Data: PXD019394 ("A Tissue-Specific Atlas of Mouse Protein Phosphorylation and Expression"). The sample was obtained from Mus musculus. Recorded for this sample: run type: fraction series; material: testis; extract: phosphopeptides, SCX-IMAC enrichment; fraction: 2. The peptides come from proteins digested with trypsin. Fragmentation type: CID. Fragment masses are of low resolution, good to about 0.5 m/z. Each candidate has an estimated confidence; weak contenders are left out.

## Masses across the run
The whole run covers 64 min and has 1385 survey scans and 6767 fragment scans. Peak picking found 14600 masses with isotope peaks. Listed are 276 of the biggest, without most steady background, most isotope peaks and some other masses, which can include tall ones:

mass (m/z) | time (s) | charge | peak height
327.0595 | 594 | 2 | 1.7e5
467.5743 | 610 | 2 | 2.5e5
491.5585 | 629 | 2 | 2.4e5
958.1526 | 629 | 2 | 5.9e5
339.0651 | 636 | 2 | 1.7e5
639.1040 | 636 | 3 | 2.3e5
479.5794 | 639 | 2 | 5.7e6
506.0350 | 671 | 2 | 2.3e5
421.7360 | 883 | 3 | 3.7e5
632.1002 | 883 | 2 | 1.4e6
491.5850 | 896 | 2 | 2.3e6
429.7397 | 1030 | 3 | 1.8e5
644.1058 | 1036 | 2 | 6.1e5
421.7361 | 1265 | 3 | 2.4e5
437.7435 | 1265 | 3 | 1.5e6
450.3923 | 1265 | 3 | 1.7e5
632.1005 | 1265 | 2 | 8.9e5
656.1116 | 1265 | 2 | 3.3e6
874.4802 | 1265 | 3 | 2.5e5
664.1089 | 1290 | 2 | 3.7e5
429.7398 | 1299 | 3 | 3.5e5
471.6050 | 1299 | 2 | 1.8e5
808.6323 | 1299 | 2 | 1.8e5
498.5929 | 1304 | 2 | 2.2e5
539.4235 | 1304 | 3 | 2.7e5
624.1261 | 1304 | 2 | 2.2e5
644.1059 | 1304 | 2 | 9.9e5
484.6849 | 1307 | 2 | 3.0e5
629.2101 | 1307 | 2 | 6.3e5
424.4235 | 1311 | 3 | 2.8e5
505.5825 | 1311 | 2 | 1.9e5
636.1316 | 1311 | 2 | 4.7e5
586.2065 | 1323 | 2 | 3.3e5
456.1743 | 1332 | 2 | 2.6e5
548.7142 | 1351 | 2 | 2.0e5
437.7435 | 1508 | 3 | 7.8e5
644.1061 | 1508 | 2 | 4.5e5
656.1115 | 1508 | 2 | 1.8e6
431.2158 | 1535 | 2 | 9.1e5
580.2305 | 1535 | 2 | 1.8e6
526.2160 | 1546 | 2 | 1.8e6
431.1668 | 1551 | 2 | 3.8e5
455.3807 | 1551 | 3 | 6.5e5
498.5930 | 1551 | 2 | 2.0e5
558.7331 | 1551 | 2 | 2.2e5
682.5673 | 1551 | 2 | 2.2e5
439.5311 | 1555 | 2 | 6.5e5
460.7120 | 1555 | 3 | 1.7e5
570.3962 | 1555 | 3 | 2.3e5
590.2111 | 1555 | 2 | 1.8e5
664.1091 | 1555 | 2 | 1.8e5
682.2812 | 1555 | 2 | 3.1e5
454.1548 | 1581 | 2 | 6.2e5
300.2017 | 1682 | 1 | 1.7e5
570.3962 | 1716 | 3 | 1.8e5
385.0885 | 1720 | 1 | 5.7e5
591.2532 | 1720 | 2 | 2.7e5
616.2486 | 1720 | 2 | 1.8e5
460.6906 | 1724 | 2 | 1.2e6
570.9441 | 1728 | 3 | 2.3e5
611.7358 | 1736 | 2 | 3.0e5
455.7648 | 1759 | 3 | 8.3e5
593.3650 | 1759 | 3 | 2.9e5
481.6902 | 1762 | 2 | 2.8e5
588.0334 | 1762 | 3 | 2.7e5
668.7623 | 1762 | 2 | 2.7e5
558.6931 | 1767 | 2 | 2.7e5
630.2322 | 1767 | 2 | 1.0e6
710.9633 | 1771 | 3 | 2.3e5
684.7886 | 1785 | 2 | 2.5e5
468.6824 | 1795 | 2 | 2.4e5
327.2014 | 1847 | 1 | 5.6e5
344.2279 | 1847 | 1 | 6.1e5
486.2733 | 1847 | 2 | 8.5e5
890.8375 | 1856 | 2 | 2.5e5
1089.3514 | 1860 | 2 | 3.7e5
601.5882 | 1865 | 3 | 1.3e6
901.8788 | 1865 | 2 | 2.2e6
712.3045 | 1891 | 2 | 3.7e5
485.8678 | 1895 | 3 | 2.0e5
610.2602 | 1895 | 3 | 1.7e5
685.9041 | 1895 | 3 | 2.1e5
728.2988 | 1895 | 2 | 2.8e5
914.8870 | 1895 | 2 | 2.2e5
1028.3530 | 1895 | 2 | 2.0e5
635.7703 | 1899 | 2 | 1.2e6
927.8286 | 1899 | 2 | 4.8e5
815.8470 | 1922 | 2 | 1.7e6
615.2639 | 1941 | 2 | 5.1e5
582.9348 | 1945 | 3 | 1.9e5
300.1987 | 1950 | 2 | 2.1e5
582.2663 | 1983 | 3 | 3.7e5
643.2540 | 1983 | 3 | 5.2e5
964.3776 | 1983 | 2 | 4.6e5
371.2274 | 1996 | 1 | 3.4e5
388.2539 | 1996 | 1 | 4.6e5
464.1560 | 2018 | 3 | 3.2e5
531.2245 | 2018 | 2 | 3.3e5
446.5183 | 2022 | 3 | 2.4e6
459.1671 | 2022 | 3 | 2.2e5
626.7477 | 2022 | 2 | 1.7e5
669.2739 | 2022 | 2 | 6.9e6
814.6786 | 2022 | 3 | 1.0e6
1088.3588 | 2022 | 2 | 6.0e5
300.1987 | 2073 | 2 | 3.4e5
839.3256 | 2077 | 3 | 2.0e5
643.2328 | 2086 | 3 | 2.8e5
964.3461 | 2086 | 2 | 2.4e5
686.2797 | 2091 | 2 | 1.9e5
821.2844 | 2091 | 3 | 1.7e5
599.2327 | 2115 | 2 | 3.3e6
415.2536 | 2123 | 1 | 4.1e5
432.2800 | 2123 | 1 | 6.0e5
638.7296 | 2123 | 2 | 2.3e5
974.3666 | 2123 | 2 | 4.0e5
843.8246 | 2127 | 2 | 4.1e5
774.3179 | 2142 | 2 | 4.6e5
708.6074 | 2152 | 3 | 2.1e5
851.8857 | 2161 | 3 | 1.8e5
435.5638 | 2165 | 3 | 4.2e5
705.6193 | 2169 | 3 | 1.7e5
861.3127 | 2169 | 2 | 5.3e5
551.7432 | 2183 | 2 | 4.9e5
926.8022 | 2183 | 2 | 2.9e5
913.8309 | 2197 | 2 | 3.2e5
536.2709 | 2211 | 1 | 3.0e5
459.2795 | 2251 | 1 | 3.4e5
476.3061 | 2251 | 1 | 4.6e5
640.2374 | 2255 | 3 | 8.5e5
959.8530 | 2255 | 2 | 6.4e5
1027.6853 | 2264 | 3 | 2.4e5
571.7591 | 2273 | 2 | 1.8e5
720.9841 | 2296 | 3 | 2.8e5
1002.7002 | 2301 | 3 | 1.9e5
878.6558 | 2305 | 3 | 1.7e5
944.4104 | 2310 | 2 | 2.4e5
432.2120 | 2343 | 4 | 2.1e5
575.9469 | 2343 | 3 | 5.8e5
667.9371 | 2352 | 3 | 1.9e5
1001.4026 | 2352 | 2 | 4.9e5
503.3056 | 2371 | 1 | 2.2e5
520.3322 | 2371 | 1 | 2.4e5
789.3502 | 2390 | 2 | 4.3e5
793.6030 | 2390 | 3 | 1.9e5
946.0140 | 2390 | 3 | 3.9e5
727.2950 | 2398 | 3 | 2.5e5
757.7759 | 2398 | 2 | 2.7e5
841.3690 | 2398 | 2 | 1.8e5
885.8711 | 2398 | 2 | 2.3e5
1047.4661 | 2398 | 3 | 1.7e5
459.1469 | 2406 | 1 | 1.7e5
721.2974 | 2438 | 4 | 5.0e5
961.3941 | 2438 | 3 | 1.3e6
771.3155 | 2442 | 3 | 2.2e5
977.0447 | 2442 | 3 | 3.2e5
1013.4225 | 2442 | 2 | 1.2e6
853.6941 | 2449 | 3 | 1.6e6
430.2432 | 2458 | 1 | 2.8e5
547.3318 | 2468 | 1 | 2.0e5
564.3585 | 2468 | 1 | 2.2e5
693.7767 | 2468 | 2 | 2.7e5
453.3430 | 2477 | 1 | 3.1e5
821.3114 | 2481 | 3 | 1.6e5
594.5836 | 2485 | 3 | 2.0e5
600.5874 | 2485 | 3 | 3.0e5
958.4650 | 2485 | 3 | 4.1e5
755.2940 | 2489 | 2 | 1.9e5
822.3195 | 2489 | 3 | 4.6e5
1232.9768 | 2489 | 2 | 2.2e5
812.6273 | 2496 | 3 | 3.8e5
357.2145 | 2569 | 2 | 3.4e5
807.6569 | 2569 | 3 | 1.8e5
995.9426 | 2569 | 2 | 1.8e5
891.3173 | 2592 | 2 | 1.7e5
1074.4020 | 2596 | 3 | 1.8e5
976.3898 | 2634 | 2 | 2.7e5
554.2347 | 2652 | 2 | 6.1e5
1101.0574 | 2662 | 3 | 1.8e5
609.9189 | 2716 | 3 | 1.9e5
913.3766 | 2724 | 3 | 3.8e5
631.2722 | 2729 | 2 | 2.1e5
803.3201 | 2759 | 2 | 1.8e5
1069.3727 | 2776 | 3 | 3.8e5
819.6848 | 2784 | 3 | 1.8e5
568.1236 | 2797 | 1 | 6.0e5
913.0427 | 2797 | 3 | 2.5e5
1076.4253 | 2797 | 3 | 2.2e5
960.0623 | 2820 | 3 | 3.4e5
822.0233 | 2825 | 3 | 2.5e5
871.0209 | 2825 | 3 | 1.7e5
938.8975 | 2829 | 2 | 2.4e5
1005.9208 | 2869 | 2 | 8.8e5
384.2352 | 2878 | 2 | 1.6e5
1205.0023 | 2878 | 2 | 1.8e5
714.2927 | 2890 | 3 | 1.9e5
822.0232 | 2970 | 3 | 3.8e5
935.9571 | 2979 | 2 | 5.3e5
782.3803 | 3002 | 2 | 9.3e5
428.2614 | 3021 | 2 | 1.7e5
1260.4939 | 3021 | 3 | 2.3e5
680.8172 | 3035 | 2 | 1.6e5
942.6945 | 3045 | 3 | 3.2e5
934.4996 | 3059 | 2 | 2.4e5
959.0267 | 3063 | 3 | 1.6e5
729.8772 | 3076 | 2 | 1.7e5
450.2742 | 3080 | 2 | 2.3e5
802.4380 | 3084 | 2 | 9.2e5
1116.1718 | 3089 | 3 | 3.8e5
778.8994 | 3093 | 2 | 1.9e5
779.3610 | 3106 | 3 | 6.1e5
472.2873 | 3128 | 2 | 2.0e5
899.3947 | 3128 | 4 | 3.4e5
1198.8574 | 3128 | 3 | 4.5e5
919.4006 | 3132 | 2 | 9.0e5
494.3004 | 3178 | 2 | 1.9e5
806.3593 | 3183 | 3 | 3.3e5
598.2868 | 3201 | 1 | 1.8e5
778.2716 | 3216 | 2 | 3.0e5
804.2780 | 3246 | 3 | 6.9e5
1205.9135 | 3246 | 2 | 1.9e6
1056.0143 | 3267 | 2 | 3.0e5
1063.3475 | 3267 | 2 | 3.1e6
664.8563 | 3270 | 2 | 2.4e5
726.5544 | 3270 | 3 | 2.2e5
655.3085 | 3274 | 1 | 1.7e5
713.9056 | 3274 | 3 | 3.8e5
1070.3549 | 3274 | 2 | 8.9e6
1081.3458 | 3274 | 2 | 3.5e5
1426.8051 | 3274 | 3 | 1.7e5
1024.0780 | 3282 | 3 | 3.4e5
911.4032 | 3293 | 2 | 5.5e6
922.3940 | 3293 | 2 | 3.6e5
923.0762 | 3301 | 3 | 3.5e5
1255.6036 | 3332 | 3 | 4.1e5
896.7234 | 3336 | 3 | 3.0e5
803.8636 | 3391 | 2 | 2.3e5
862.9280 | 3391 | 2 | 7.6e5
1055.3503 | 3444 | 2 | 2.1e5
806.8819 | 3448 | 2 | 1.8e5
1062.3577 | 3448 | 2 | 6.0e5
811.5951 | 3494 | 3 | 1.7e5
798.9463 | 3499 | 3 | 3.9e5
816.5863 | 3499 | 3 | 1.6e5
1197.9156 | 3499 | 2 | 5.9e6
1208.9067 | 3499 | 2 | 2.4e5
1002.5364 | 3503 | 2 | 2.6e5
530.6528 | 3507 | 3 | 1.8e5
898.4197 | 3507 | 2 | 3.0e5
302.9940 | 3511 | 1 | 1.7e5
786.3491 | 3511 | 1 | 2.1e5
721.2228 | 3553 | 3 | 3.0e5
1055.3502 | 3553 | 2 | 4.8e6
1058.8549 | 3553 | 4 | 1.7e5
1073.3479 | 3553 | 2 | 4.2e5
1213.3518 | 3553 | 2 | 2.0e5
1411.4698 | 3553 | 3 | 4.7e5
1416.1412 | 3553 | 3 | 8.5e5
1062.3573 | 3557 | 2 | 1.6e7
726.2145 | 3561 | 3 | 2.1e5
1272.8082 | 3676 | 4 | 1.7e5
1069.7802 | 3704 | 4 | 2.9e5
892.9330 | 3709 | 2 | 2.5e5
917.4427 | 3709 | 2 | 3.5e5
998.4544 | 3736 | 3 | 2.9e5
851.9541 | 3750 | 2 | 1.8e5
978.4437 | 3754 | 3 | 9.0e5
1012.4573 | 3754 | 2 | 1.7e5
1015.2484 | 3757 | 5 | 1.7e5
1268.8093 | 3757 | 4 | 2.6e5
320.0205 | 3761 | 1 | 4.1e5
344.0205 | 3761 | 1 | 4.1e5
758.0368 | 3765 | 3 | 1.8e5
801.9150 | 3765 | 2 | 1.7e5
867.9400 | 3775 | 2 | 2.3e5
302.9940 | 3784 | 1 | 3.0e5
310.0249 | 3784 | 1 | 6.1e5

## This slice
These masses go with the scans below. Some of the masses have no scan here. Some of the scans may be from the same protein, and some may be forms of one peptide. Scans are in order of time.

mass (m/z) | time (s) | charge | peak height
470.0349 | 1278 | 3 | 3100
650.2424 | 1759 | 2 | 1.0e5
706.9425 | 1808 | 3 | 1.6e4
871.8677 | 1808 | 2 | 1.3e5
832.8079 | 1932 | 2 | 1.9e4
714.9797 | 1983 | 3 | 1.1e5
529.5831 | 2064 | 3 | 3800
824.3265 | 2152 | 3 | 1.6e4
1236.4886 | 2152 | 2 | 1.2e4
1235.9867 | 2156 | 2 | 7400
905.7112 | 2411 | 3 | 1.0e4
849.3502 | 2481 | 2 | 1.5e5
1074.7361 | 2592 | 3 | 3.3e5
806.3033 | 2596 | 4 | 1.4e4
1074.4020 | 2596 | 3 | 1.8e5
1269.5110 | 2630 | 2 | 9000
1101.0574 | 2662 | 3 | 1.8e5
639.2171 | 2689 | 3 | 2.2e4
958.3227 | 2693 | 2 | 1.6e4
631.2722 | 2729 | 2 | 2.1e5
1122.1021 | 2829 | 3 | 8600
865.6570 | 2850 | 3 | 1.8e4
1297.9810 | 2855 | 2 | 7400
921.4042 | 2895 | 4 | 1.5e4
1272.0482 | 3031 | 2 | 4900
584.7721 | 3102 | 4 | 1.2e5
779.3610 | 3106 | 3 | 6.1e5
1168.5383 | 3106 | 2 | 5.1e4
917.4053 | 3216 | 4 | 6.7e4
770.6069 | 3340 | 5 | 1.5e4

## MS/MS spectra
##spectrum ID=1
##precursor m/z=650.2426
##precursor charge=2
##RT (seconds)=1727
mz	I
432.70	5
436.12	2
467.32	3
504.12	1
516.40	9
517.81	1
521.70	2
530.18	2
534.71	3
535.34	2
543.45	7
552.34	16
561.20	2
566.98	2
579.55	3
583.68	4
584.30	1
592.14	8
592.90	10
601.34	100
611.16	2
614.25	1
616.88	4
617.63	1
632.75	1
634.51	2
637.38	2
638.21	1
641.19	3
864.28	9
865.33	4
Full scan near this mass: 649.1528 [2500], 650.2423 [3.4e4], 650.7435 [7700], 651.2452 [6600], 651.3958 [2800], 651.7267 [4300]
Interpreted peaks:
m/z 864.28: y7
m/z 432.70: y7^2
m/z 516.40: y8^2
m/z 566.98: y9^2
m/z 436.12: b3
m/z 467.32: y8-98^2
m/z 601.34: prec-98^2
m/z 641.19: prec-18^2
m/z 865.33: y7 iso1
Plausible peptides:
1. S(ph)TS(ph)PS(ph)PSRLK - tentative
2. S(ph)TS(ph)PSPS(ph)RLK - doubtful
The peaks do not settle the modification site.
Protein: U4/U6.U5 small nuclear ribonucleoprotein 27 kDa protein (Snrnp27, Q8K194), if the peptide is right

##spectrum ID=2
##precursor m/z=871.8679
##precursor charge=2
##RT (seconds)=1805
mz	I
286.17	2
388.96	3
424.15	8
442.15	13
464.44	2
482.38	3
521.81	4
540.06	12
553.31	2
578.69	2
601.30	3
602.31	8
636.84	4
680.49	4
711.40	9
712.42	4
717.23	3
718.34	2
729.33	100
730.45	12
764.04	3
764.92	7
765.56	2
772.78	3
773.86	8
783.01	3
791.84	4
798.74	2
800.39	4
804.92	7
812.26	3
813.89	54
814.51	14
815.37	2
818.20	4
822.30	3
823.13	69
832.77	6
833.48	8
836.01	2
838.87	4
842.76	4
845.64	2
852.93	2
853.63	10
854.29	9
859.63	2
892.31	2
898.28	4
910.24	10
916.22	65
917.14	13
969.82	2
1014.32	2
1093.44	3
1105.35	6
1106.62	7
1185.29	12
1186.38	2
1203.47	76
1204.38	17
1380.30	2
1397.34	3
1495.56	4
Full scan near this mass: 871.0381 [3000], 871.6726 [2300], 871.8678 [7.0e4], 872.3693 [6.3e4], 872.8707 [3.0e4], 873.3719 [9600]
Interpreted peaks:
m/z 729.33: y7
m/z 910.24: y8
m/z 1106.62: y10
m/z 1203.47: y11
m/z 602.31: y11^2
m/z 540.06: b5
m/z 833.48: b8
m/z 1014.32: b9
m/z 1495.56: b14
m/z 711.40: y7-18
m/z 812.26: y8-98
m/z 892.31: y8-18
m/z 1105.35: y11-98
m/z 442.15: b5-98
m/z 717.23: b7-17
m/z 916.22: b9-98
m/z 1093.44: b10-18
m/z 1397.34: b14-98
m/z 823.13: prec-98^2
m/z 718.34: b7-17 iso1
m/z 730.45: y7 iso1
m/z 917.14: b9-98 iso1
m/z 1204.38: y11 iso1
Plausible peptides:
1. TPS(ph)SSPPVT(ph)PPASETK - doubtful
2. TPSSS(ph)PPVT(ph)PPASETK - doubtful
3. TPSS(ph)SPPVT(ph)PPASETK - doubtful
4. T(ph)PSSSPPVT(ph)PPASETK - doubtful
The peaks do not settle the modification site.
Protein: Denticleless protein homolog (Dtl, Q3TLR7)

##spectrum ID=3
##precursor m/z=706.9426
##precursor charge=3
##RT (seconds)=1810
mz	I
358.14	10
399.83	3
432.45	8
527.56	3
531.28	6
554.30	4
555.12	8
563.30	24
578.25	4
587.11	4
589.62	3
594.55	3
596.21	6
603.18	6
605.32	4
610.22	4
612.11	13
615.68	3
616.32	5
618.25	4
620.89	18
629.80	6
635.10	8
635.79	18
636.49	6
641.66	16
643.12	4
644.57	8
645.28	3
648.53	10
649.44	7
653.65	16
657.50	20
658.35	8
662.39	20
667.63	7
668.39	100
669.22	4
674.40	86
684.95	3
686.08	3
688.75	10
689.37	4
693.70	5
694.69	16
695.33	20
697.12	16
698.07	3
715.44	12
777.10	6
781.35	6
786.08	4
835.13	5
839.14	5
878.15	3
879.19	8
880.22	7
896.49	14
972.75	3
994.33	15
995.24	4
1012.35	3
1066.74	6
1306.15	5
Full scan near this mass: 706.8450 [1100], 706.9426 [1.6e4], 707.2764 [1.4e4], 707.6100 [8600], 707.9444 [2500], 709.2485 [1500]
Interpreted peaks: none
Plausible peptides: unidentified

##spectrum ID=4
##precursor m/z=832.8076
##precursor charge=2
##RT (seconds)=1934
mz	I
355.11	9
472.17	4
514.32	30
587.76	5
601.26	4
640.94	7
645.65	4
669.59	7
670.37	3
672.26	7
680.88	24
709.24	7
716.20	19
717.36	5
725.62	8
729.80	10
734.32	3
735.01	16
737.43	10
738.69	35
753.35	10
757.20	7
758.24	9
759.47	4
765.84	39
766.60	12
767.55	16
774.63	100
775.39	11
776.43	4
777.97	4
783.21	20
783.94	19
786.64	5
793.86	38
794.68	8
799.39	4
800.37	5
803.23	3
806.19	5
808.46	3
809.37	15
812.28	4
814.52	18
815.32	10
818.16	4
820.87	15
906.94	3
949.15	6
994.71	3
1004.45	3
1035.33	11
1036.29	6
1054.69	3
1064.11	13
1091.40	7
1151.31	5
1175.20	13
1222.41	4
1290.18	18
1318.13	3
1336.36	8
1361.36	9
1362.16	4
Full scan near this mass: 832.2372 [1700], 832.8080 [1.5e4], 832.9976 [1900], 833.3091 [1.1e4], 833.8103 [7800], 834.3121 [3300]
Interpreted peaks:
m/z 716.20: y7
m/z 1064.11: y9
m/z 1151.31: y10
m/z 1222.41: y11
m/z 1336.36: y13
m/z 514.32: b6
m/z 949.15: b9
m/z 1175.20: b11
m/z 1290.18: b12
m/z 1361.36: b13
m/z 738.69: b14^2
m/z 472.17: y5-18
m/z 1318.13: y13-18
m/z 783.94: prec-98^2
m/z 717.36: y7 iso1
Plausible peptides:
1. KAEGGASS(ph)T(ph)PEDADGI - fairly confident
2. KAEGGAS(ph)ST(ph)PEDADGI - doubtful
The peaks do not settle the modification site.
Protein: Ring finger protein 113A2 (Rnf113a2, Q14B01)

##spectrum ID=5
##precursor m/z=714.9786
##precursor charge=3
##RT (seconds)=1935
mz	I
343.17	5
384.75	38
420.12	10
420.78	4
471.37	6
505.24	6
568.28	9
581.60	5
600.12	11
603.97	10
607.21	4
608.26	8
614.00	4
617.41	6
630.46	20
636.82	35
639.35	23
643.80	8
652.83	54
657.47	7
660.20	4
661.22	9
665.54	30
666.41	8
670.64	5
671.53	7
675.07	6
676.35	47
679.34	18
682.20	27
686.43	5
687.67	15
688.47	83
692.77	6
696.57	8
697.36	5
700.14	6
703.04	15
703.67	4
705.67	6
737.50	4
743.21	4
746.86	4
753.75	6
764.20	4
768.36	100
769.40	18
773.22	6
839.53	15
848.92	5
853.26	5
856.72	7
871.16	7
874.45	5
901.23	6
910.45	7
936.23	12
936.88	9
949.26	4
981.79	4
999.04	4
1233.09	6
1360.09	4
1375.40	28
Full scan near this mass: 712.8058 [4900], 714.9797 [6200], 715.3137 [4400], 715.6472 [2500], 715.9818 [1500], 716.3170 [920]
Interpreted peaks:
m/z 343.17: y3
m/z 471.37: y4
m/z 600.12: y5
m/z 768.36: y7
m/z 384.75: y7^2
m/z 839.53: y8
m/z 420.12: y8^2
m/z 910.45: y9
m/z 636.82: y13^2
m/z 871.16: b8
m/z 581.60: b11^2
m/z 617.41: b12^2
m/z 652.83: b13^2
m/z 1375.40: b14
m/z 688.47: b14^2
m/z 936.88: b19^2
m/z 773.22: b8-98
m/z 853.26: b8-18
m/z 568.28: b12-98^2
m/z 608.26: b12-18^2
m/z 603.97: b13-98^2
m/z 643.80: b13-18^2
m/z 639.35: b14-98^2
m/z 679.34: b14-18^2
m/z 687.67: y14^2 or b15-98^2
m/z 682.20: prec-98^3
m/z 769.40: y7 iso1
Plausible peptides:
1. GPS(ph)PSS(ph)PTPPPAAAPAEQAPR - tentative
2. GPS(ph)PS(ph)SPTPPPAAAPAEQAPR - doubtful
3. GPSPS(ph)S(ph)PTPPPAAAPAEQAPR - doubtful
4. GPSPSS(ph)PT(ph)PPPAAAPAEQAPR - doubtful
The peaks do not settle the modification site.
Protein: Glucocorticoid-induced transcript 1 protein (Glcci1, Q8K3I9)

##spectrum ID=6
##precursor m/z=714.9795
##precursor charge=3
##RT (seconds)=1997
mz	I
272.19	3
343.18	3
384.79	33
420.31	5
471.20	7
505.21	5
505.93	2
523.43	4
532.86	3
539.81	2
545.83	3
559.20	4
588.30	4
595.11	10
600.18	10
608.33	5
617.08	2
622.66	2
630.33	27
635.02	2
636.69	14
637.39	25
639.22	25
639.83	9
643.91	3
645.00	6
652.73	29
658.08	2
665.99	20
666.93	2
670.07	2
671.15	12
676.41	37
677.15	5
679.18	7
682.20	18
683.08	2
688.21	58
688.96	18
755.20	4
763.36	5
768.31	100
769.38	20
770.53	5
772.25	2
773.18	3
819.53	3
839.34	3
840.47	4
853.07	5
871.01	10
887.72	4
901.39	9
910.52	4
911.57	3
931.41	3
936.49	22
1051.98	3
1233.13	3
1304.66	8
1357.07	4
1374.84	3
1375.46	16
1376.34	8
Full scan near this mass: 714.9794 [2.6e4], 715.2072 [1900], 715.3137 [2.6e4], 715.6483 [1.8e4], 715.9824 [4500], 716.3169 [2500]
Interpreted peaks:
m/z 272.19: y2
m/z 343.18: y3
m/z 471.20: y4
m/z 600.18: y5
m/z 671.15: y6
m/z 768.31: y7
m/z 384.79: y7^2
m/z 839.34: y8
m/z 420.31: y8^2
m/z 910.52: y9
m/z 539.81: y11^2
m/z 588.30: y12^2
m/z 636.69: y13^2
m/z 819.53: y16^2
m/z 505.93: b5
m/z 871.01: b8
m/z 617.08: b12^2
m/z 652.73: b13^2
m/z 1375.46: b14
m/z 688.21: b14^2
m/z 772.25: b16^2
m/z 936.49: b19^2
m/z 773.18: b8-98
m/z 532.86: b11-98^2
m/z 608.33: b12-18^2
m/z 639.22: b14-98^2
m/z 763.36: b16-18^2
m/z 682.20: prec-98^3
m/z 769.38: y7 iso1
m/z 1376.34: b14 iso1
Plausible peptides:
1. GPS(ph)PSS(ph)PTPPPAAAPAEQAPR - tentative
2. GPS(ph)PSSPT(ph)PPPAAAPAEQAPR - doubtful
3. GPSPS(ph)S(ph)PTPPPAAAPAEQAPR - doubtful
The peaks do not settle the modification site.
Protein: Glucocorticoid-induced transcript 1 protein (Glcci1, Q8K3I9)

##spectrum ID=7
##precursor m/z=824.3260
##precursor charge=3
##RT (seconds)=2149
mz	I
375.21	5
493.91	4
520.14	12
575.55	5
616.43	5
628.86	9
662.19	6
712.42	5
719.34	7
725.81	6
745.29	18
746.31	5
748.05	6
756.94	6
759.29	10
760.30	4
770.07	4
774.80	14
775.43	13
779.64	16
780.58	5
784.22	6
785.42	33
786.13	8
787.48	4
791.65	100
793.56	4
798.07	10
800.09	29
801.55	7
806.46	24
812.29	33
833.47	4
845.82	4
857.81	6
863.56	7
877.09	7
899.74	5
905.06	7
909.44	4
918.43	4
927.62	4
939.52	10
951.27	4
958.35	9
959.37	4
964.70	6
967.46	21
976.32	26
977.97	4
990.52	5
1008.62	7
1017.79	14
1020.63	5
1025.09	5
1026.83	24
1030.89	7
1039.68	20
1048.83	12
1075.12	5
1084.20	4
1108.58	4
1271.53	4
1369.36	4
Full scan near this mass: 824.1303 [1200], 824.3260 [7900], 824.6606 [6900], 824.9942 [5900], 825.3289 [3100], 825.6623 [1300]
Interpreted peaks:
m/z 375.21: y3
m/z 662.19: y6
m/z 719.34: y7
m/z 806.46: y8
m/z 616.43: y11^2
m/z 976.32: y17^2
m/z 1026.83: y18^2
m/z 1108.58: y19^2
m/z 520.14: b5
m/z 745.29: b7
m/z 958.35: b9
m/z 1369.36: b12
m/z 833.47: b14^2
m/z 1048.83: b19^2
m/z 967.46: y17-18^2
m/z 977.97: y18-98^2
m/z 1017.79: y18-18^2
m/z 1271.53: b12-98
m/z 784.22: b14-98^2
m/z 798.07: y14-18^2 or y14-17^2
m/z 791.65: prec-98^3
m/z 746.31: b7 iso1
m/z 959.37: b9 iso1
Plausible peptides:
1. SPAYTPQNVDS(ph)ES(ph)ESGSSIAER - fairly confident
Protein: Mediator of RNA polymerase II transcription subunit 1 (Med1, Q925J9)

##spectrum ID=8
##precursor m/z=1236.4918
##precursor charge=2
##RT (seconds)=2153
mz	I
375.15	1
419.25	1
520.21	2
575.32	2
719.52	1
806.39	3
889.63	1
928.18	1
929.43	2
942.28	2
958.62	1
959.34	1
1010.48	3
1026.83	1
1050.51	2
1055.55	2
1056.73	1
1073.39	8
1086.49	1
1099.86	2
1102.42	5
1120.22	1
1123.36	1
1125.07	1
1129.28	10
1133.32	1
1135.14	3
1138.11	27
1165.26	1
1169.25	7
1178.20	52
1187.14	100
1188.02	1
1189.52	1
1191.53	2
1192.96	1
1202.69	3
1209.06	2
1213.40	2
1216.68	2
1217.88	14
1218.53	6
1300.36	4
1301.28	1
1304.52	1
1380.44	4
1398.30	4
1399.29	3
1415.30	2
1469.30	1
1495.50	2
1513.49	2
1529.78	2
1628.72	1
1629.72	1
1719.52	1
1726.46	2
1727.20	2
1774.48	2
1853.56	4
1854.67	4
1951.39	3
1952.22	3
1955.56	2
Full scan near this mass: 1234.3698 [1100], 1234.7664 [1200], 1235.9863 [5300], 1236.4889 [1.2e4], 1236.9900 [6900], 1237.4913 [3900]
Interpreted peaks:
m/z 575.32: y5
m/z 806.39: y8
m/z 1102.42: y10
m/z 1398.30: y12
m/z 1513.49: y13
m/z 1726.46: y15
m/z 1073.39: b10
m/z 1300.36: y12-98
m/z 1380.44: y12-18
m/z 1415.30: y13-98
m/z 1628.72: y15-98
m/z 1853.56: y17-98
m/z 1135.14: y20-18^2
m/z 1955.56: a18
m/z 1187.14: prec-98^2
m/z 1301.28: y12-98 iso1
m/z 1399.29: y12 iso1
m/z 1629.72: y15-98 iso1
Plausible peptides:
1. SPAYTPQNVDS(ph)ES(ph)ESGSSIAER at M+1 - leaning
2. SPAYTPQNVDS(ph)ESES(ph)GSSIAER at M+1 - doubtful
3. SPAYTPQNVDSES(ph)ES(ph)GSSIAER at M+1 - doubtful
The peaks do not settle the modification site.
Protein: Mediator of RNA polymerase II transcription subunit 1 (Med1, Q925J9)

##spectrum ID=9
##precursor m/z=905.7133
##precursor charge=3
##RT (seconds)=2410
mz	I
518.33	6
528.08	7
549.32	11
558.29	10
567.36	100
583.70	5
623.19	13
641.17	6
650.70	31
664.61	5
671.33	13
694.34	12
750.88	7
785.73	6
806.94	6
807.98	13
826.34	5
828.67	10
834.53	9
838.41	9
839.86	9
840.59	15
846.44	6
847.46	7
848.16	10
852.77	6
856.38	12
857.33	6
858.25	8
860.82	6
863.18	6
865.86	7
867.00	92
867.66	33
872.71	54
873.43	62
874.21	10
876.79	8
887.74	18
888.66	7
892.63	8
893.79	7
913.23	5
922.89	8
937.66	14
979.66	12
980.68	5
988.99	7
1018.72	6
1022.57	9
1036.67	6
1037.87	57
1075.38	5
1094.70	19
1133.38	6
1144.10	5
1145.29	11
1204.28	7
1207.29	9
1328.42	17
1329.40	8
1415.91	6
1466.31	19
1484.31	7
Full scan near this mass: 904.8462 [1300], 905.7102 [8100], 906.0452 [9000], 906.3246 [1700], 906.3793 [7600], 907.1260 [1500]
Interpreted peaks:
m/z 671.33: y6
m/z 838.41: y7
m/z 1133.38: y10
m/z 567.36: y10^2
m/z 650.70: y11^2
m/z 694.34: y12^2
m/z 750.88: y13^2
m/z 937.66: y17^2
m/z 1037.87: y19^2
m/z 1094.70: y20^2
m/z 1145.29: y21^2
m/z 528.08: b5
m/z 641.17: b6
m/z 913.23: b9
m/z 1328.42: b13
m/z 840.59: b16^2
m/z 518.33: y10-98^2
m/z 988.99: y19-98^2
m/z 623.19: b6-18
m/z 839.86: b17-98^2
m/z 1022.57: b20-98^2
m/z 873.43: prec-98^3
m/z 1329.40: b13 iso1
Plausible peptides:
1. (pyro)-QAEDTISNASSQLSS(ph)PPTS(ph)PQSSPR - fairly confident
Protein: Rap guanine nucleotide exchange factor 2 (Rapgef2, Q8CHG7)

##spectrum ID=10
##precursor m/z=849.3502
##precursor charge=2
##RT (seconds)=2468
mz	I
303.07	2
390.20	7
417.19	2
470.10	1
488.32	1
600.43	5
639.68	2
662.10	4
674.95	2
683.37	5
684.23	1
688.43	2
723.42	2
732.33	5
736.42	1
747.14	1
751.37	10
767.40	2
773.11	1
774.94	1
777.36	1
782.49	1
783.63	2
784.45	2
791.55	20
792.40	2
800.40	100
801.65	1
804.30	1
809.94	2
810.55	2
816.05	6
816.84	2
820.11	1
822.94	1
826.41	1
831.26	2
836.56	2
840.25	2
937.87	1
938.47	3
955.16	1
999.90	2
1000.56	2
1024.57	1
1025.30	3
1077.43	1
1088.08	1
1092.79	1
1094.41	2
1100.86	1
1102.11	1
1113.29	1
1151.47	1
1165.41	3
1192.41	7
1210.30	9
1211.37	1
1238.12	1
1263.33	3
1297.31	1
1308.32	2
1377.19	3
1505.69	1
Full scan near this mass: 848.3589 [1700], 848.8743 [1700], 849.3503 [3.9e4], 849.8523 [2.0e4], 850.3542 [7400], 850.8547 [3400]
Interpreted peaks:
m/z 390.20: y3
m/z 600.43: y5
m/z 938.47: y8
m/z 1025.30: y9
m/z 1192.41: y10
m/z 1263.33: y11
m/z 1094.41: y10-98
m/z 1165.41: y11-98
m/z 683.37: y13-98^2
m/z 662.10: b7-98
m/z 1000.56: b10-98
m/z 1210.30: b12-98
m/z 800.40: prec-98^2
m/z 1211.37: b12-98 iso1
Plausible peptides:
1. SFSLAS(ph)SGNS(ph)PISQR - leaning
2. SFSLASS(ph)GNS(ph)PISQR - doubtful
The peaks do not settle the modification site.
Protein: Oxysterol-binding protein-related protein 11 (Osbpl11, Q8CI95)

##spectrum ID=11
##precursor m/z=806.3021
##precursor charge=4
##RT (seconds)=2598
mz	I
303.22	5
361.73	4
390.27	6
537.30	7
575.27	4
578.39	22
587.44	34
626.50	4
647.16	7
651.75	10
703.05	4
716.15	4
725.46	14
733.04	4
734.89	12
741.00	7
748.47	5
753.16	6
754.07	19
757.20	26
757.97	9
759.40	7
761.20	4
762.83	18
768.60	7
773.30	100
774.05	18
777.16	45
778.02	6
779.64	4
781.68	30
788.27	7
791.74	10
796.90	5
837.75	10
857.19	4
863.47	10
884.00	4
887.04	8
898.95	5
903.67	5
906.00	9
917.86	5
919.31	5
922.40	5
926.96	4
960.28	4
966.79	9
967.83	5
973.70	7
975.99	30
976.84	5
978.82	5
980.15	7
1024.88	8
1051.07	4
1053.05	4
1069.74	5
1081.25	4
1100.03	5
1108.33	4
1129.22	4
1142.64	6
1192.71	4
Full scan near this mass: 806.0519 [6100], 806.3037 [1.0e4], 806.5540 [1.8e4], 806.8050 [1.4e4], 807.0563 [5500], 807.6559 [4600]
Interpreted peaks:
m/z 303.22: y3
m/z 390.27: y4
m/z 537.30: y5
m/z 587.44: y12^2
m/z 651.75: y13^2
m/z 725.46: y14^2
m/z 754.07: y15^2
m/z 922.40: b8
m/z 837.75: b16-98^2
m/z 975.99: b18-98^2
m/z 781.68: prec-98^4
Plausible peptides:
1. NYAGEEEEEGS(ph)GS(ph)SEGFEPPAADGQFSGAR at M+1 - doubtful
2. NYAGEEEEEGS(ph)GSS(ph)EGFEPPAADGQFSGAR at M+1 - doubtful
3. NYAGEEEEEGSGS(ph)S(ph)EGFEPPAADGQFSGAR at M+1 - doubtful
The peaks do not settle the modification site.
Protein: Y-box-binding protein 3 (Ybx3, Q9JKB3)

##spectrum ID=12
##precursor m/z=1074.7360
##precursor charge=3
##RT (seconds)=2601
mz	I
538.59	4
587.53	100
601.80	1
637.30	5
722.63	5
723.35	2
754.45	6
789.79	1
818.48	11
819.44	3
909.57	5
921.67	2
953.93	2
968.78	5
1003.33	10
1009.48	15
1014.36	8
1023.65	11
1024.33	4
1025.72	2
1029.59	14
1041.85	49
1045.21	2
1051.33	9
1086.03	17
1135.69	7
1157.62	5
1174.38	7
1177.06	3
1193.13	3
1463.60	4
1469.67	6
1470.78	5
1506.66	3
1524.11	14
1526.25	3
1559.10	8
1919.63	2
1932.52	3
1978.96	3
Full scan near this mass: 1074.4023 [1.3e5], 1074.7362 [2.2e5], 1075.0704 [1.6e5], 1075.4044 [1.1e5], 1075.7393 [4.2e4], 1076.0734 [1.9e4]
Interpreted peaks:
m/z 587.53: y12^2
m/z 1506.66: y15
m/z 818.48: y16^2
m/z 1086.03: y21^2
m/z 1051.33: b9
m/z 1919.63: b17
m/z 1157.62: b21^2
m/z 1193.13: b22^2
m/z 1524.11: b29^2
m/z 1463.60: y28-18^2
m/z 1024.33: b19-98^2
m/z 1041.85: prec-98^3
Plausible peptides:
1. NYAGEEEEEGS(ph)GS(ph)SEGFEPPAADGQFSGAR at M+1 - doubtful
2. NYAGEEEEEGSGS(ph)S(ph)EGFEPPAADGQFSGAR at M+1 - doubtful
3. NYAGEEEEEGS(ph)GSS(ph)EGFEPPAADGQFSGAR at M+1 - doubtful
The peaks do not settle the modification site.
Protein: Y-box-binding protein 3 (Ybx3, Q9JKB3)

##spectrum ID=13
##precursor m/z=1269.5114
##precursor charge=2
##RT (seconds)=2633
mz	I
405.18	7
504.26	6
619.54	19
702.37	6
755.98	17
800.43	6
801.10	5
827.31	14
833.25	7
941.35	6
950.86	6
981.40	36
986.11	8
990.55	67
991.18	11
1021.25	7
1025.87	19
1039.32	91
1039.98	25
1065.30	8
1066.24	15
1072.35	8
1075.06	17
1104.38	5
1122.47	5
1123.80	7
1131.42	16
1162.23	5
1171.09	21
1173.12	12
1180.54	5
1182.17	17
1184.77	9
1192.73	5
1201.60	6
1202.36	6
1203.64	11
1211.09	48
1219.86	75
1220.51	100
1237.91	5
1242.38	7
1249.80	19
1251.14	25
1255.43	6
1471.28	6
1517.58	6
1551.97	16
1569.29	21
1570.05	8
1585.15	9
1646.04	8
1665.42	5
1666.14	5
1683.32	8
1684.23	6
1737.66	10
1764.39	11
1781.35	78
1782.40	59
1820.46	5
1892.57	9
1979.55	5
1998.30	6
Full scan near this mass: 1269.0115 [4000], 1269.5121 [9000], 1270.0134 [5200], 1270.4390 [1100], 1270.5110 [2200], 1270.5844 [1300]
Interpreted peaks:
m/z 405.18: y3
m/z 504.26: y4
m/z 619.54: y5
m/z 800.43: y6
m/z 986.11: y7
m/z 1202.36: y9
m/z 1569.29: y12
m/z 1781.35: y14
m/z 991.18: y16^2
m/z 1039.32: y17^2
m/z 1075.06: y18^2
m/z 1131.42: y19^2
m/z 1182.17: y20^2
m/z 1737.66: b16
m/z 702.37: y6-98
m/z 1104.38: y9-98
m/z 1892.57: y15-17
m/z 990.55: y17-98^2
m/z 1025.87: y18-98^2
m/z 1122.47: y19-18^2
m/z 1173.12: y20-18^2
m/z 1220.51: prec-98^2
m/z 1782.40: y14 iso1
Plausible peptides:
1. SSTLAPAQPDGT(ph)ESEWT(ph)DVETR at M+1 - tentative
2. SSTLAPAQPDGTES(ph)EWT(ph)DVETR at M+1 - tentative
The peaks do not settle the modification site.
Protein: Kinesin-like protein KIF23 (Kif23, E9Q5G3)

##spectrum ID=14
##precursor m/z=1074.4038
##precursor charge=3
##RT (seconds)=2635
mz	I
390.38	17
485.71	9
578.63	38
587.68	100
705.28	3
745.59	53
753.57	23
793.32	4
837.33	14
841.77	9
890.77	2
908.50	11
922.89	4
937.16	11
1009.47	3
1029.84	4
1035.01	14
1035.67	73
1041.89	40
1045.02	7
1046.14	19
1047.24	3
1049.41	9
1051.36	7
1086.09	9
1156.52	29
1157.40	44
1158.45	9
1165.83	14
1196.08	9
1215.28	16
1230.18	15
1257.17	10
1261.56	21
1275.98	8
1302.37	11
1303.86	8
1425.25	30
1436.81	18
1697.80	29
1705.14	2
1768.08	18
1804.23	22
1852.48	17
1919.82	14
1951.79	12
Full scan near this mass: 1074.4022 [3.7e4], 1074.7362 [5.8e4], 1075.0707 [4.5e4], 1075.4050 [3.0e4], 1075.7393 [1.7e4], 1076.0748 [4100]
Interpreted peaks:
m/z 390.38: y4
m/z 837.33: y8
m/z 908.50: y9
m/z 587.68: y12^2
m/z 1302.37: y13
m/z 1086.09: y21^2
m/z 1215.28: y23^2
m/z 793.32: b7
m/z 1051.36: b9
m/z 1919.82: b17
m/z 1157.40: b21^2
m/z 705.28: y7-17
m/z 1156.52: y12-17
m/z 1230.18: b24-98^2
m/z 1041.89: prec-98^3
Plausible peptides:
1. NYAGEEEEEGS(ph)GS(ph)SEGFEPPAADGQFSGAR - doubtful
2. NYAGEEEEEGS(ph)GSS(ph)EGFEPPAADGQFSGAR - doubtful
3. NYAGEEEEEGSGS(ph)S(ph)EGFEPPAADGQFSGAR - doubtful
The peaks do not settle the modification site.
Protein: Y-box-binding protein 3 (Ybx3, Q9JKB3)

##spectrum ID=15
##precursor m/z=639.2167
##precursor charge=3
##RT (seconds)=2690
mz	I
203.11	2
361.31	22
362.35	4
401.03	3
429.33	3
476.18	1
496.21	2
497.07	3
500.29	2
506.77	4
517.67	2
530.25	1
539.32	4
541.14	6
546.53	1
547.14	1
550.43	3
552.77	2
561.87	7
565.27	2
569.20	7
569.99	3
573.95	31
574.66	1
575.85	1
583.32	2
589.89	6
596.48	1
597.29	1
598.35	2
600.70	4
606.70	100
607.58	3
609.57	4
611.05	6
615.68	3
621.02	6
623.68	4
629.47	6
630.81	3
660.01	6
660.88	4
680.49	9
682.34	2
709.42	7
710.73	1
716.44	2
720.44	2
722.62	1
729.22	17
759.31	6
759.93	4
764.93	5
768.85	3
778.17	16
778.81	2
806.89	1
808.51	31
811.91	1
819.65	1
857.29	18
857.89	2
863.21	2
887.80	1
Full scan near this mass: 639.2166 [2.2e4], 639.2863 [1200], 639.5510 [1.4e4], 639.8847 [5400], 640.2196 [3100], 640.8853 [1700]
Interpreted peaks:
m/z 361.31: y2
m/z 720.44: y5
m/z 569.20: y8^2
m/z 709.42: y10^2
m/z 778.17: b12^2
m/z 808.51: y12-98^2
m/z 500.29: b5-98
m/z 729.22: b12-98^2
m/z 857.29: y6 or y12^2
m/z 606.70: prec-98^3
m/z 362.35: y2 iso1
Plausible peptides:
1. AMS(ph)EVT(ph)S(ph)LHEDDWR - fairly confident
Protein: Lipolysis-stimulated lipoprotein receptor (Lsr, Q99KG5)

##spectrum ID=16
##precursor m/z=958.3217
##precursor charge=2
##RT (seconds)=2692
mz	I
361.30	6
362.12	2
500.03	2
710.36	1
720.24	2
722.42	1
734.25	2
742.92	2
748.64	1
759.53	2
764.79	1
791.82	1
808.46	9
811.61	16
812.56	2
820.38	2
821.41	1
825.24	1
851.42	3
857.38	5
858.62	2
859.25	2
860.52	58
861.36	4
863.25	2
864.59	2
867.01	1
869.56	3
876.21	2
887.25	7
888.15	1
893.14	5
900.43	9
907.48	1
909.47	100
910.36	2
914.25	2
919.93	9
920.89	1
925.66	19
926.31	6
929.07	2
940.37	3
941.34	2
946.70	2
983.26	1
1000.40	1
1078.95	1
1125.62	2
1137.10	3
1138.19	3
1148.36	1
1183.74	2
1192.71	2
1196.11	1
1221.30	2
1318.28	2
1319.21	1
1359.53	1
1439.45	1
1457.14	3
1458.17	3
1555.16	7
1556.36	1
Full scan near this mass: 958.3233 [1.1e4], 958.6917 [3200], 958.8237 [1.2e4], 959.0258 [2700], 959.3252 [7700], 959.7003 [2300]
Interpreted peaks:
m/z 361.30: y2
m/z 1555.16: b12
m/z 808.46: y12-98^2
m/z 500.03: b5-98
m/z 929.07: b7-17
m/z 1457.14: b12-98
m/z 909.47: prec-98^2
m/z 362.12: y2 iso1
m/z 1458.17: b12-98 iso1
m/z 1556.36: b12 iso1
Plausible peptides:
1. AMS(ph)EVT(ph)S(ph)LHEDDWR - fairly confident
Protein: Lipolysis-stimulated lipoprotein receptor (Lsr, Q99KG5)

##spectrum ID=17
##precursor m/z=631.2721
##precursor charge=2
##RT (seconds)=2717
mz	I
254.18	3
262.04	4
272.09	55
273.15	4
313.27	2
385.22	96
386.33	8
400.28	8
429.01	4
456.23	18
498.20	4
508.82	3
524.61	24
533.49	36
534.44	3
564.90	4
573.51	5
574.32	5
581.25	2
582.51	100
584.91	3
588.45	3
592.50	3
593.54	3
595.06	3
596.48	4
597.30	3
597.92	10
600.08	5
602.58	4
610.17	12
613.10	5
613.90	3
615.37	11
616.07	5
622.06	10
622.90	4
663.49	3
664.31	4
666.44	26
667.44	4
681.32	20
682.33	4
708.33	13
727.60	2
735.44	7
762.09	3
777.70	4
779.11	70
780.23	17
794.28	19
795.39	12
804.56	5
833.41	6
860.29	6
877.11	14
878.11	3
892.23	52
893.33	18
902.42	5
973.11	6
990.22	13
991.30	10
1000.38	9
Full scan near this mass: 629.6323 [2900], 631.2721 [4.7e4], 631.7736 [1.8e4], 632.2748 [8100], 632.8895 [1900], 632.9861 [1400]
Interpreted peaks:
m/z 272.09: y2
m/z 385.22: y3
m/z 456.23: y4
m/z 666.44: y6
m/z 833.41: y7
m/z 1000.38: y8
m/z 262.04: b2
m/z 429.01: b3
m/z 877.11: b7
m/z 990.22: b8
m/z 254.18: y2-18
m/z 735.44: y7-98
m/z 902.42: y8-98
m/z 498.20: b4-98
m/z 595.06: b5-98
m/z 708.33: b6-98
m/z 860.29: b7-17
m/z 892.23: b8-98
m/z 582.51: prec-98^2
m/z 622.06: prec-18^2
m/z 386.33: y3 iso1
m/z 667.44: y6 iso1
m/z 878.11: b7 iso1
m/z 893.33: b8-98 iso1
m/z 991.30: b8 iso1
Plausible peptides:
1. FNS(ph)S(ph)PLALPR - confident
Protein: BEN domain containing 2 (Bend2, A0A140LIQ5)

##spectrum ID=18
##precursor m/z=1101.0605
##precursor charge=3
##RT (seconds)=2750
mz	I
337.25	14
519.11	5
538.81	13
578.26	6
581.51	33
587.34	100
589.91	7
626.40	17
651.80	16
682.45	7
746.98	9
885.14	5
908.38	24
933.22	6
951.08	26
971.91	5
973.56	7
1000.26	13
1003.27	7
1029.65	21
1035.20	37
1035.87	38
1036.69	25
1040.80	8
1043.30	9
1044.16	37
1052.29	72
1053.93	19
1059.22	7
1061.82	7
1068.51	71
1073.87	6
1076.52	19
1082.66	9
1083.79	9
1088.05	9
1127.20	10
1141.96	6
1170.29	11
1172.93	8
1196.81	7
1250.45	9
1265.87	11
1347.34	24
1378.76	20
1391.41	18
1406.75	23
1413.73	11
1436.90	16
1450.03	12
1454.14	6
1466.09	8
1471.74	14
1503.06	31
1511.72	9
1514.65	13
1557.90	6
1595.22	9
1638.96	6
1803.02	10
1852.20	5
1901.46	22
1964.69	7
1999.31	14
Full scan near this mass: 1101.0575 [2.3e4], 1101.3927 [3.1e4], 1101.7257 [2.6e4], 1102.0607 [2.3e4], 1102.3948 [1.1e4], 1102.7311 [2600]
Interpreted peaks:
m/z 908.38: y9
m/z 1076.52: y11
m/z 538.81: y11^2
m/z 587.34: y12^2
m/z 651.80: y13^2
m/z 1436.90: y27^2
m/z 1999.31: b17
m/z 1000.26: b17^2
m/z 519.11: y5-18
m/z 1170.29: b10-18
m/z 1901.46: b17-98
m/z 951.08: b17-98^2
m/z 1068.51: prec-98^3
Plausible peptides:
1. NY(ph)AGEEEEEGS(ph)GSS(ph)EGFEPPAADGQFSGAR - doubtful
2. NY(ph)AGEEEEEGS(ph)GS(ph)SEGFEPPAADGQFSGAR - doubtful
3. NY(ph)AGEEEEEGSGS(ph)S(ph)EGFEPPAADGQFSGAR - doubtful
4. NYAGEEEEEGS(ph)GS(ph)S(ph)EGFEPPAADGQFSGAR - doubtful
The peaks do not settle the modification site.
Protein: Y-box-binding protein 3 (Ybx3, Q9JKB3), if the peptide is right

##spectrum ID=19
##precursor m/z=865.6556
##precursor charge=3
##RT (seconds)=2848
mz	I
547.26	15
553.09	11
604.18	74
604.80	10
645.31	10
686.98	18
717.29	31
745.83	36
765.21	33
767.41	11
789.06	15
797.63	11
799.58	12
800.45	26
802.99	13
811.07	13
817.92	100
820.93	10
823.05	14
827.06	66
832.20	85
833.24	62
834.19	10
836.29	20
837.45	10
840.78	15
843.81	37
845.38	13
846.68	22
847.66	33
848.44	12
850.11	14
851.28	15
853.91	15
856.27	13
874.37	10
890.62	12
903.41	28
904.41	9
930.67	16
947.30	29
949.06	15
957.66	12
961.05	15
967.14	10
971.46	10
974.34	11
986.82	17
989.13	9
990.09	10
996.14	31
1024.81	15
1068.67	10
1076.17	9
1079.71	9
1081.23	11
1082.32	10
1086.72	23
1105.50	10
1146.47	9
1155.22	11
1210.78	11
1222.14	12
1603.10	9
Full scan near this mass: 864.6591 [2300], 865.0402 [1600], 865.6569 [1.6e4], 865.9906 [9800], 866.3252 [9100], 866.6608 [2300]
Interpreted peaks:
m/z 547.26: y4
m/z 604.18: y5
m/z 717.29: y6
m/z 832.20: y7
m/z 903.41: y8
m/z 974.34: y9
m/z 645.31: y11^2
m/z 745.83: y13^2
m/z 817.92: y15^2
m/z 874.37: y16^2
m/z 961.05: b8
m/z 811.07: b14^2
m/z 846.68: b15^2
m/z 996.14: b18^2
m/z 1024.81: b19^2
m/z 1146.47: b21^2
m/z 1210.78: b22^2
m/z 604.80: b12-98^2
m/z 797.63: b15-98^2
m/z 947.30: b18-98^2
m/z 904.41: y8 iso1
Plausible peptides:
1. S(ph)AS(ph)PDDDLGSSNWEAADLGNEER - confident
Protein: Small acidic protein (Smap, Q9R0P4)

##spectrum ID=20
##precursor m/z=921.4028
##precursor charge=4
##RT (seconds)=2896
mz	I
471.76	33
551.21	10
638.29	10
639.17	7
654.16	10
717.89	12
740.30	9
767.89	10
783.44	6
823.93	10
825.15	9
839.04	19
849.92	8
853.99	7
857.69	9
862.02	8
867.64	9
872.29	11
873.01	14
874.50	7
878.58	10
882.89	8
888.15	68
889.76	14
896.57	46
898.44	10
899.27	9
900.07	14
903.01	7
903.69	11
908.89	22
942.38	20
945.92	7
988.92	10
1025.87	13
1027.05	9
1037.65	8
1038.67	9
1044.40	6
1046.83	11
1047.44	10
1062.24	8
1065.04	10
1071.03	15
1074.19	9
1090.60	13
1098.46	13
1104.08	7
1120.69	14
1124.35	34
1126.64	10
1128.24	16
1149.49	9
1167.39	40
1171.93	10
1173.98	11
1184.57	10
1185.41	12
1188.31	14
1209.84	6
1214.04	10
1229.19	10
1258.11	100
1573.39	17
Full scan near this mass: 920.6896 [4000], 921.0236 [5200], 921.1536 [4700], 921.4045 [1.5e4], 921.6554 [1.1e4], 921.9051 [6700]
Interpreted peaks:
m/z 942.38: y8
m/z 471.76: y8^2
m/z 1071.03: y9
m/z 1128.24: y10
m/z 1124.35: y19^2
m/z 1173.98: y20^2
m/z 1209.84: y21^2
m/z 1258.11: y22^2
m/z 551.21: b6
m/z 900.07: b9
m/z 1167.39: b12
m/z 1044.40: b21-98^2
m/z 896.57: prec-98^4
Plausible peptides:
1. GPSPLVTM(ox)TPAVPAVT(ph)PVDEES(ph)SDGEPDQEAVQR at M+1 - tentative
2. GPSPLVTM(ox)TPAVPAVT(ph)PVDEESS(ph)DGEPDQEAVQR at M+1 - doubtful
3. GPSPLVTM(ox)TPAVPAVTPVDEES(ph)S(ph)DGEPDQEAVQR at M+1 - doubtful
The peaks do not settle the modification site.
Protein: Serine/threonine-protein kinase SIK3 (Sik3, Q6P4S6)

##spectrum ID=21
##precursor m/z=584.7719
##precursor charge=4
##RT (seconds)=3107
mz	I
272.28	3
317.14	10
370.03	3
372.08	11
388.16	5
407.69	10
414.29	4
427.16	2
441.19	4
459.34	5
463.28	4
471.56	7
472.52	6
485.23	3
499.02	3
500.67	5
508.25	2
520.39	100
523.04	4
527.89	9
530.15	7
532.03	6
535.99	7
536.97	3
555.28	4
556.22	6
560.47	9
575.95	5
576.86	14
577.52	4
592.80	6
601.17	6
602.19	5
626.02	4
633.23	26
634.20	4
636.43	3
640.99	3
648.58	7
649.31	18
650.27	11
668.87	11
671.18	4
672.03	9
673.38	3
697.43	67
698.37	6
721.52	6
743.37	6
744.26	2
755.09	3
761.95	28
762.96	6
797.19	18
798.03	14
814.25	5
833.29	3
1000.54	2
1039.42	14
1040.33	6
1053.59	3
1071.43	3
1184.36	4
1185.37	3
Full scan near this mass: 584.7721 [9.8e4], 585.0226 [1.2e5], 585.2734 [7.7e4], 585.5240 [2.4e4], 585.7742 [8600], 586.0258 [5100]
Interpreted peaks:
m/z 272.28: y2
m/z 633.23: y5
m/z 1039.42: y8
m/z 520.39: y8^2
m/z 576.86: y9^2
m/z 668.87: y11^2
m/z 697.43: y12^2
m/z 317.14: b4
m/z 388.16: b5
m/z 459.34: b6
m/z 530.15: b7
m/z 601.17: b8
m/z 672.03: b9
m/z 743.37: b10
m/z 372.08: b10^2
m/z 1000.54: b13
m/z 1071.43: b14
m/z 592.80: b15^2
m/z 649.31: b16^2
m/z 441.19: b6-18
m/z 407.69: y6^2 or b11^2
m/z 761.95: y13^2 or b18^2
m/z 797.19: y6-17 or y14^2
m/z 560.47: prec-98^4
m/z 634.20: y5 iso1
m/z 744.26: b10 iso1
m/z 1040.33: y8 iso1
Plausible peptides:
1. SSAAAAAAAAAEGALLPQT(ph)PPS(ph)PR - confident
Protein: Ras-specific guanine nucleotide-releasing factor RalGPS2 (Ralgps2, Q9ERD6)

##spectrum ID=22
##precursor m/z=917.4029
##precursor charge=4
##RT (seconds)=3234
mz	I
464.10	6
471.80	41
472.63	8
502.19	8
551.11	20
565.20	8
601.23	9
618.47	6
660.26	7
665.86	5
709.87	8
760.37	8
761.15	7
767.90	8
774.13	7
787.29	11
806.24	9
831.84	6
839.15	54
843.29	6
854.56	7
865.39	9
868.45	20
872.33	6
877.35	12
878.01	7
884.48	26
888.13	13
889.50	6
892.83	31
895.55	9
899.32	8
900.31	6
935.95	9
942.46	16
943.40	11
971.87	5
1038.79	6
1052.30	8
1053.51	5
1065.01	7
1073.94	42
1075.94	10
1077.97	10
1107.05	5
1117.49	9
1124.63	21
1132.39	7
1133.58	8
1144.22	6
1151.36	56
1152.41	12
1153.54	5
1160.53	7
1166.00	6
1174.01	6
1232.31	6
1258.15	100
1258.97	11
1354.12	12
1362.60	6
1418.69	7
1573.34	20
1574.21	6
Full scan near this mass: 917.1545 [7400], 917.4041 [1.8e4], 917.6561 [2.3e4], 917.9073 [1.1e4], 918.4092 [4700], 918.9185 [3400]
Interpreted peaks:
m/z 942.46: y8
m/z 471.80: y8^2
m/z 565.20: y10^2
m/z 665.86: y12^2
m/z 935.95: y16^2
m/z 1124.63: y19^2
m/z 1174.01: y20^2
m/z 1258.15: y22^2
m/z 551.11: b6
m/z 884.48: b9
m/z 1052.30: b11
m/z 1151.36: b12
m/z 1418.69: b15
m/z 1160.53: y21-98^2
m/z 1133.58: b12-18
m/z 889.50: b18-18^2
m/z 892.83: prec-98^4
m/z 943.40: y8 iso1
m/z 1152.41: b12 iso1
Plausible peptides:
1. GPSPLVTMTPAVPAVT(ph)PVDEES(ph)SDGEPDQEAVQR at M+1 - tentative
2. GPSPLVTMTPAVPAVTPVDEES(ph)S(ph)DGEPDQEAVQR at M+1 - doubtful
3. GPSPLVTMTPAVPAVT(ph)PVDEESS(ph)DGEPDQEAVQR at M+1 - doubtful
The peaks do not settle the modification site.
Protein: Serine/threonine-protein kinase SIK3 (Sik3, Q6P4S6)

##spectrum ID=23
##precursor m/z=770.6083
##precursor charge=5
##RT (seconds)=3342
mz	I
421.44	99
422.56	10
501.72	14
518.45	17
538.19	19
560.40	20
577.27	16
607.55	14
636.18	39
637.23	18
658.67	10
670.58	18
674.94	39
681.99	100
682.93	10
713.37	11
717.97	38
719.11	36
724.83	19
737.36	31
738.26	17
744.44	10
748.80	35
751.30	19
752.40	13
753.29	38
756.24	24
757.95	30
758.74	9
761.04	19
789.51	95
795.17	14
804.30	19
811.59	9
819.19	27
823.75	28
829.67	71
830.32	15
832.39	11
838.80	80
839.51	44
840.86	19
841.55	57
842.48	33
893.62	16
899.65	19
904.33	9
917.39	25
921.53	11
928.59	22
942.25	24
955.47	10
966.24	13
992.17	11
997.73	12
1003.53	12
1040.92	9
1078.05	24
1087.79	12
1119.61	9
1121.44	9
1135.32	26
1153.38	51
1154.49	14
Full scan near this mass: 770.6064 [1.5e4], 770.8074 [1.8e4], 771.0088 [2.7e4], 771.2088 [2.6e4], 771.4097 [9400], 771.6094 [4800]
Interpreted peaks:
m/z 560.40: y6
m/z 744.44: y8
m/z 841.55: y9
m/z 421.44: y9^2
m/z 681.99: y14^2
m/z 761.04: y16^2
m/z 789.51: y17^2
m/z 636.18: b6
m/z 830.32: b8
m/z 1153.38: b11
m/z 538.19: b6-98
m/z 1087.79: b23-98^2
m/z 751.30: prec-98^5
m/z 637.23: b6 iso1
m/z 842.48: y9 iso1
m/z 1154.49: b11 iso1
Plausible peptides:
1. AS(ph)PATQPPPLLPPSTPGPDATVVGSAPTPLLPPSATAAVK - leaning
2. ASPAT(ph)QPPPLLPPSTPGPDATVVGSAPTPLLPPSATAAVK - doubtful
The peaks do not settle the modification site.
Protein: KH domain-containing, RNA-binding, signal transduction-associated protein 1 (Khdrbs1, Q60749)

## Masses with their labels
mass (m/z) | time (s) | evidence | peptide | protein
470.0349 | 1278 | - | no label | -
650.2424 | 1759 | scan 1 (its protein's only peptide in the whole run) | S(ph)TS(ph)PS(ph)PSRLK (uncertain) | Snrnp27, if the peptide is right (rests on one peptide)
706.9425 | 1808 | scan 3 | no label | -
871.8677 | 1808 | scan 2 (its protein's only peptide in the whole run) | TPS(ph)SSPPVT(ph)PPASETK (site uncertain) | Dtl (rests on one peptide)
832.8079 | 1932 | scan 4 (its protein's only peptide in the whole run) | KAEGGASS(ph)T(ph)PEDADGI (site uncertain) | Rnf113a2 (rests on one peptide)
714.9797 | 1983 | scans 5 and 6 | GPS(ph)PSS(ph)PTPPPAAAPAEQAPR (site uncertain) | Glcci1
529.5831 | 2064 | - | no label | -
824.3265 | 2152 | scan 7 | SPAYTPQNVDS(ph)ES(ph)ESGSSIAER | Med1
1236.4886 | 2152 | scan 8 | SPAYTPQNVDS(ph)ES(ph)ESGSSIAER at M+1 (site uncertain) | Med1
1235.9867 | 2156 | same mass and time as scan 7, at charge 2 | SPAYTPQNVDS(ph)ES(ph)ESGSSIAER | Med1
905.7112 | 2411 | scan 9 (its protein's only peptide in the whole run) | (pyro)-QAEDTISNASSQLSS(ph)PPTS(ph)PQSSPR | Rapgef2 (rests on one peptide)
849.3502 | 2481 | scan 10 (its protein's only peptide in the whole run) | SFSLAS(ph)SGNS(ph)PISQR (site uncertain) | Osbpl11 (rests on one peptide)
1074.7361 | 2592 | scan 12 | NYAGEEEEEGS(ph)GS(ph)SEGFEPPAADGQFSGAR at M+1 (site uncertain) | Ybx3
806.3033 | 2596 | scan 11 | NYAGEEEEEGS(ph)GS(ph)SEGFEPPAADGQFSGAR at M+1 (site uncertain) | Ybx3
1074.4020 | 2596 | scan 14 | NYAGEEEEEGS(ph)GS(ph)SEGFEPPAADGQFSGAR (site uncertain) | Ybx3
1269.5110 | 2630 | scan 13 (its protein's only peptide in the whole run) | SSTLAPAQPDGT(ph)ESEWT(ph)DVETR at M+1 (site uncertain) | Kif23 (rests on one peptide)
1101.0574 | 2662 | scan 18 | NY(ph)AGEEEEEGS(ph)GSS(ph)EGFEPPAADGQFSGAR (only a guess) | Ybx3, if the peptide is right
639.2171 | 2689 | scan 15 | AMS(ph)EVT(ph)S(ph)LHEDDWR | Lsr
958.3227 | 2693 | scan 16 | AMS(ph)EVT(ph)S(ph)LHEDDWR | Lsr
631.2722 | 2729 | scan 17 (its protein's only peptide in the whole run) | FNS(ph)S(ph)PLALPR | Bend2 (rests on one peptide)
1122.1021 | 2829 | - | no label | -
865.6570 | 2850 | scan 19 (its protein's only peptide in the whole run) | S(ph)AS(ph)PDDDLGSSNWEAADLGNEER | Smap (rests on one peptide)
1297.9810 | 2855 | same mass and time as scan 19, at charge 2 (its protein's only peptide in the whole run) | S(ph)AS(ph)PDDDLGSSNWEAADLGNEER | Smap (rests on one peptide)
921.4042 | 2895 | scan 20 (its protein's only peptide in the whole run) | GPSPLVTM(ox)TPAVPAVT(ph)PVDEES(ph)SDGEPDQEAVQR at M+1 (site uncertain) | Sik3 (rests on one peptide)
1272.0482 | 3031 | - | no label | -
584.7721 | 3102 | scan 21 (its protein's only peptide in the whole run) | SSAAAAAAAAAEGALLPQT(ph)PPS(ph)PR | Ralgps2 (rests on one peptide)
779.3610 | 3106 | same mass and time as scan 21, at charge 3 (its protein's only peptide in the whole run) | SSAAAAAAAAAEGALLPQT(ph)PPS(ph)PR | Ralgps2 (rests on one peptide)
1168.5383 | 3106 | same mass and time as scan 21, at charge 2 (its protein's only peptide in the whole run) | SSAAAAAAAAAEGALLPQT(ph)PPS(ph)PR | Ralgps2 (rests on one peptide)
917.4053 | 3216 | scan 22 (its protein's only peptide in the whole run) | GPSPLVTMTPAVPAVT(ph)PVDEES(ph)SDGEPDQEAVQR at M+1 (site uncertain) | Sik3 (rests on one peptide)
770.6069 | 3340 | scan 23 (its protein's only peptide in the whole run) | AS(ph)PATQPPPLLPPSTPGPDATVVGSAPTPLLPPSATAAVK (site uncertain) | Khdrbs1 (rests on one peptide)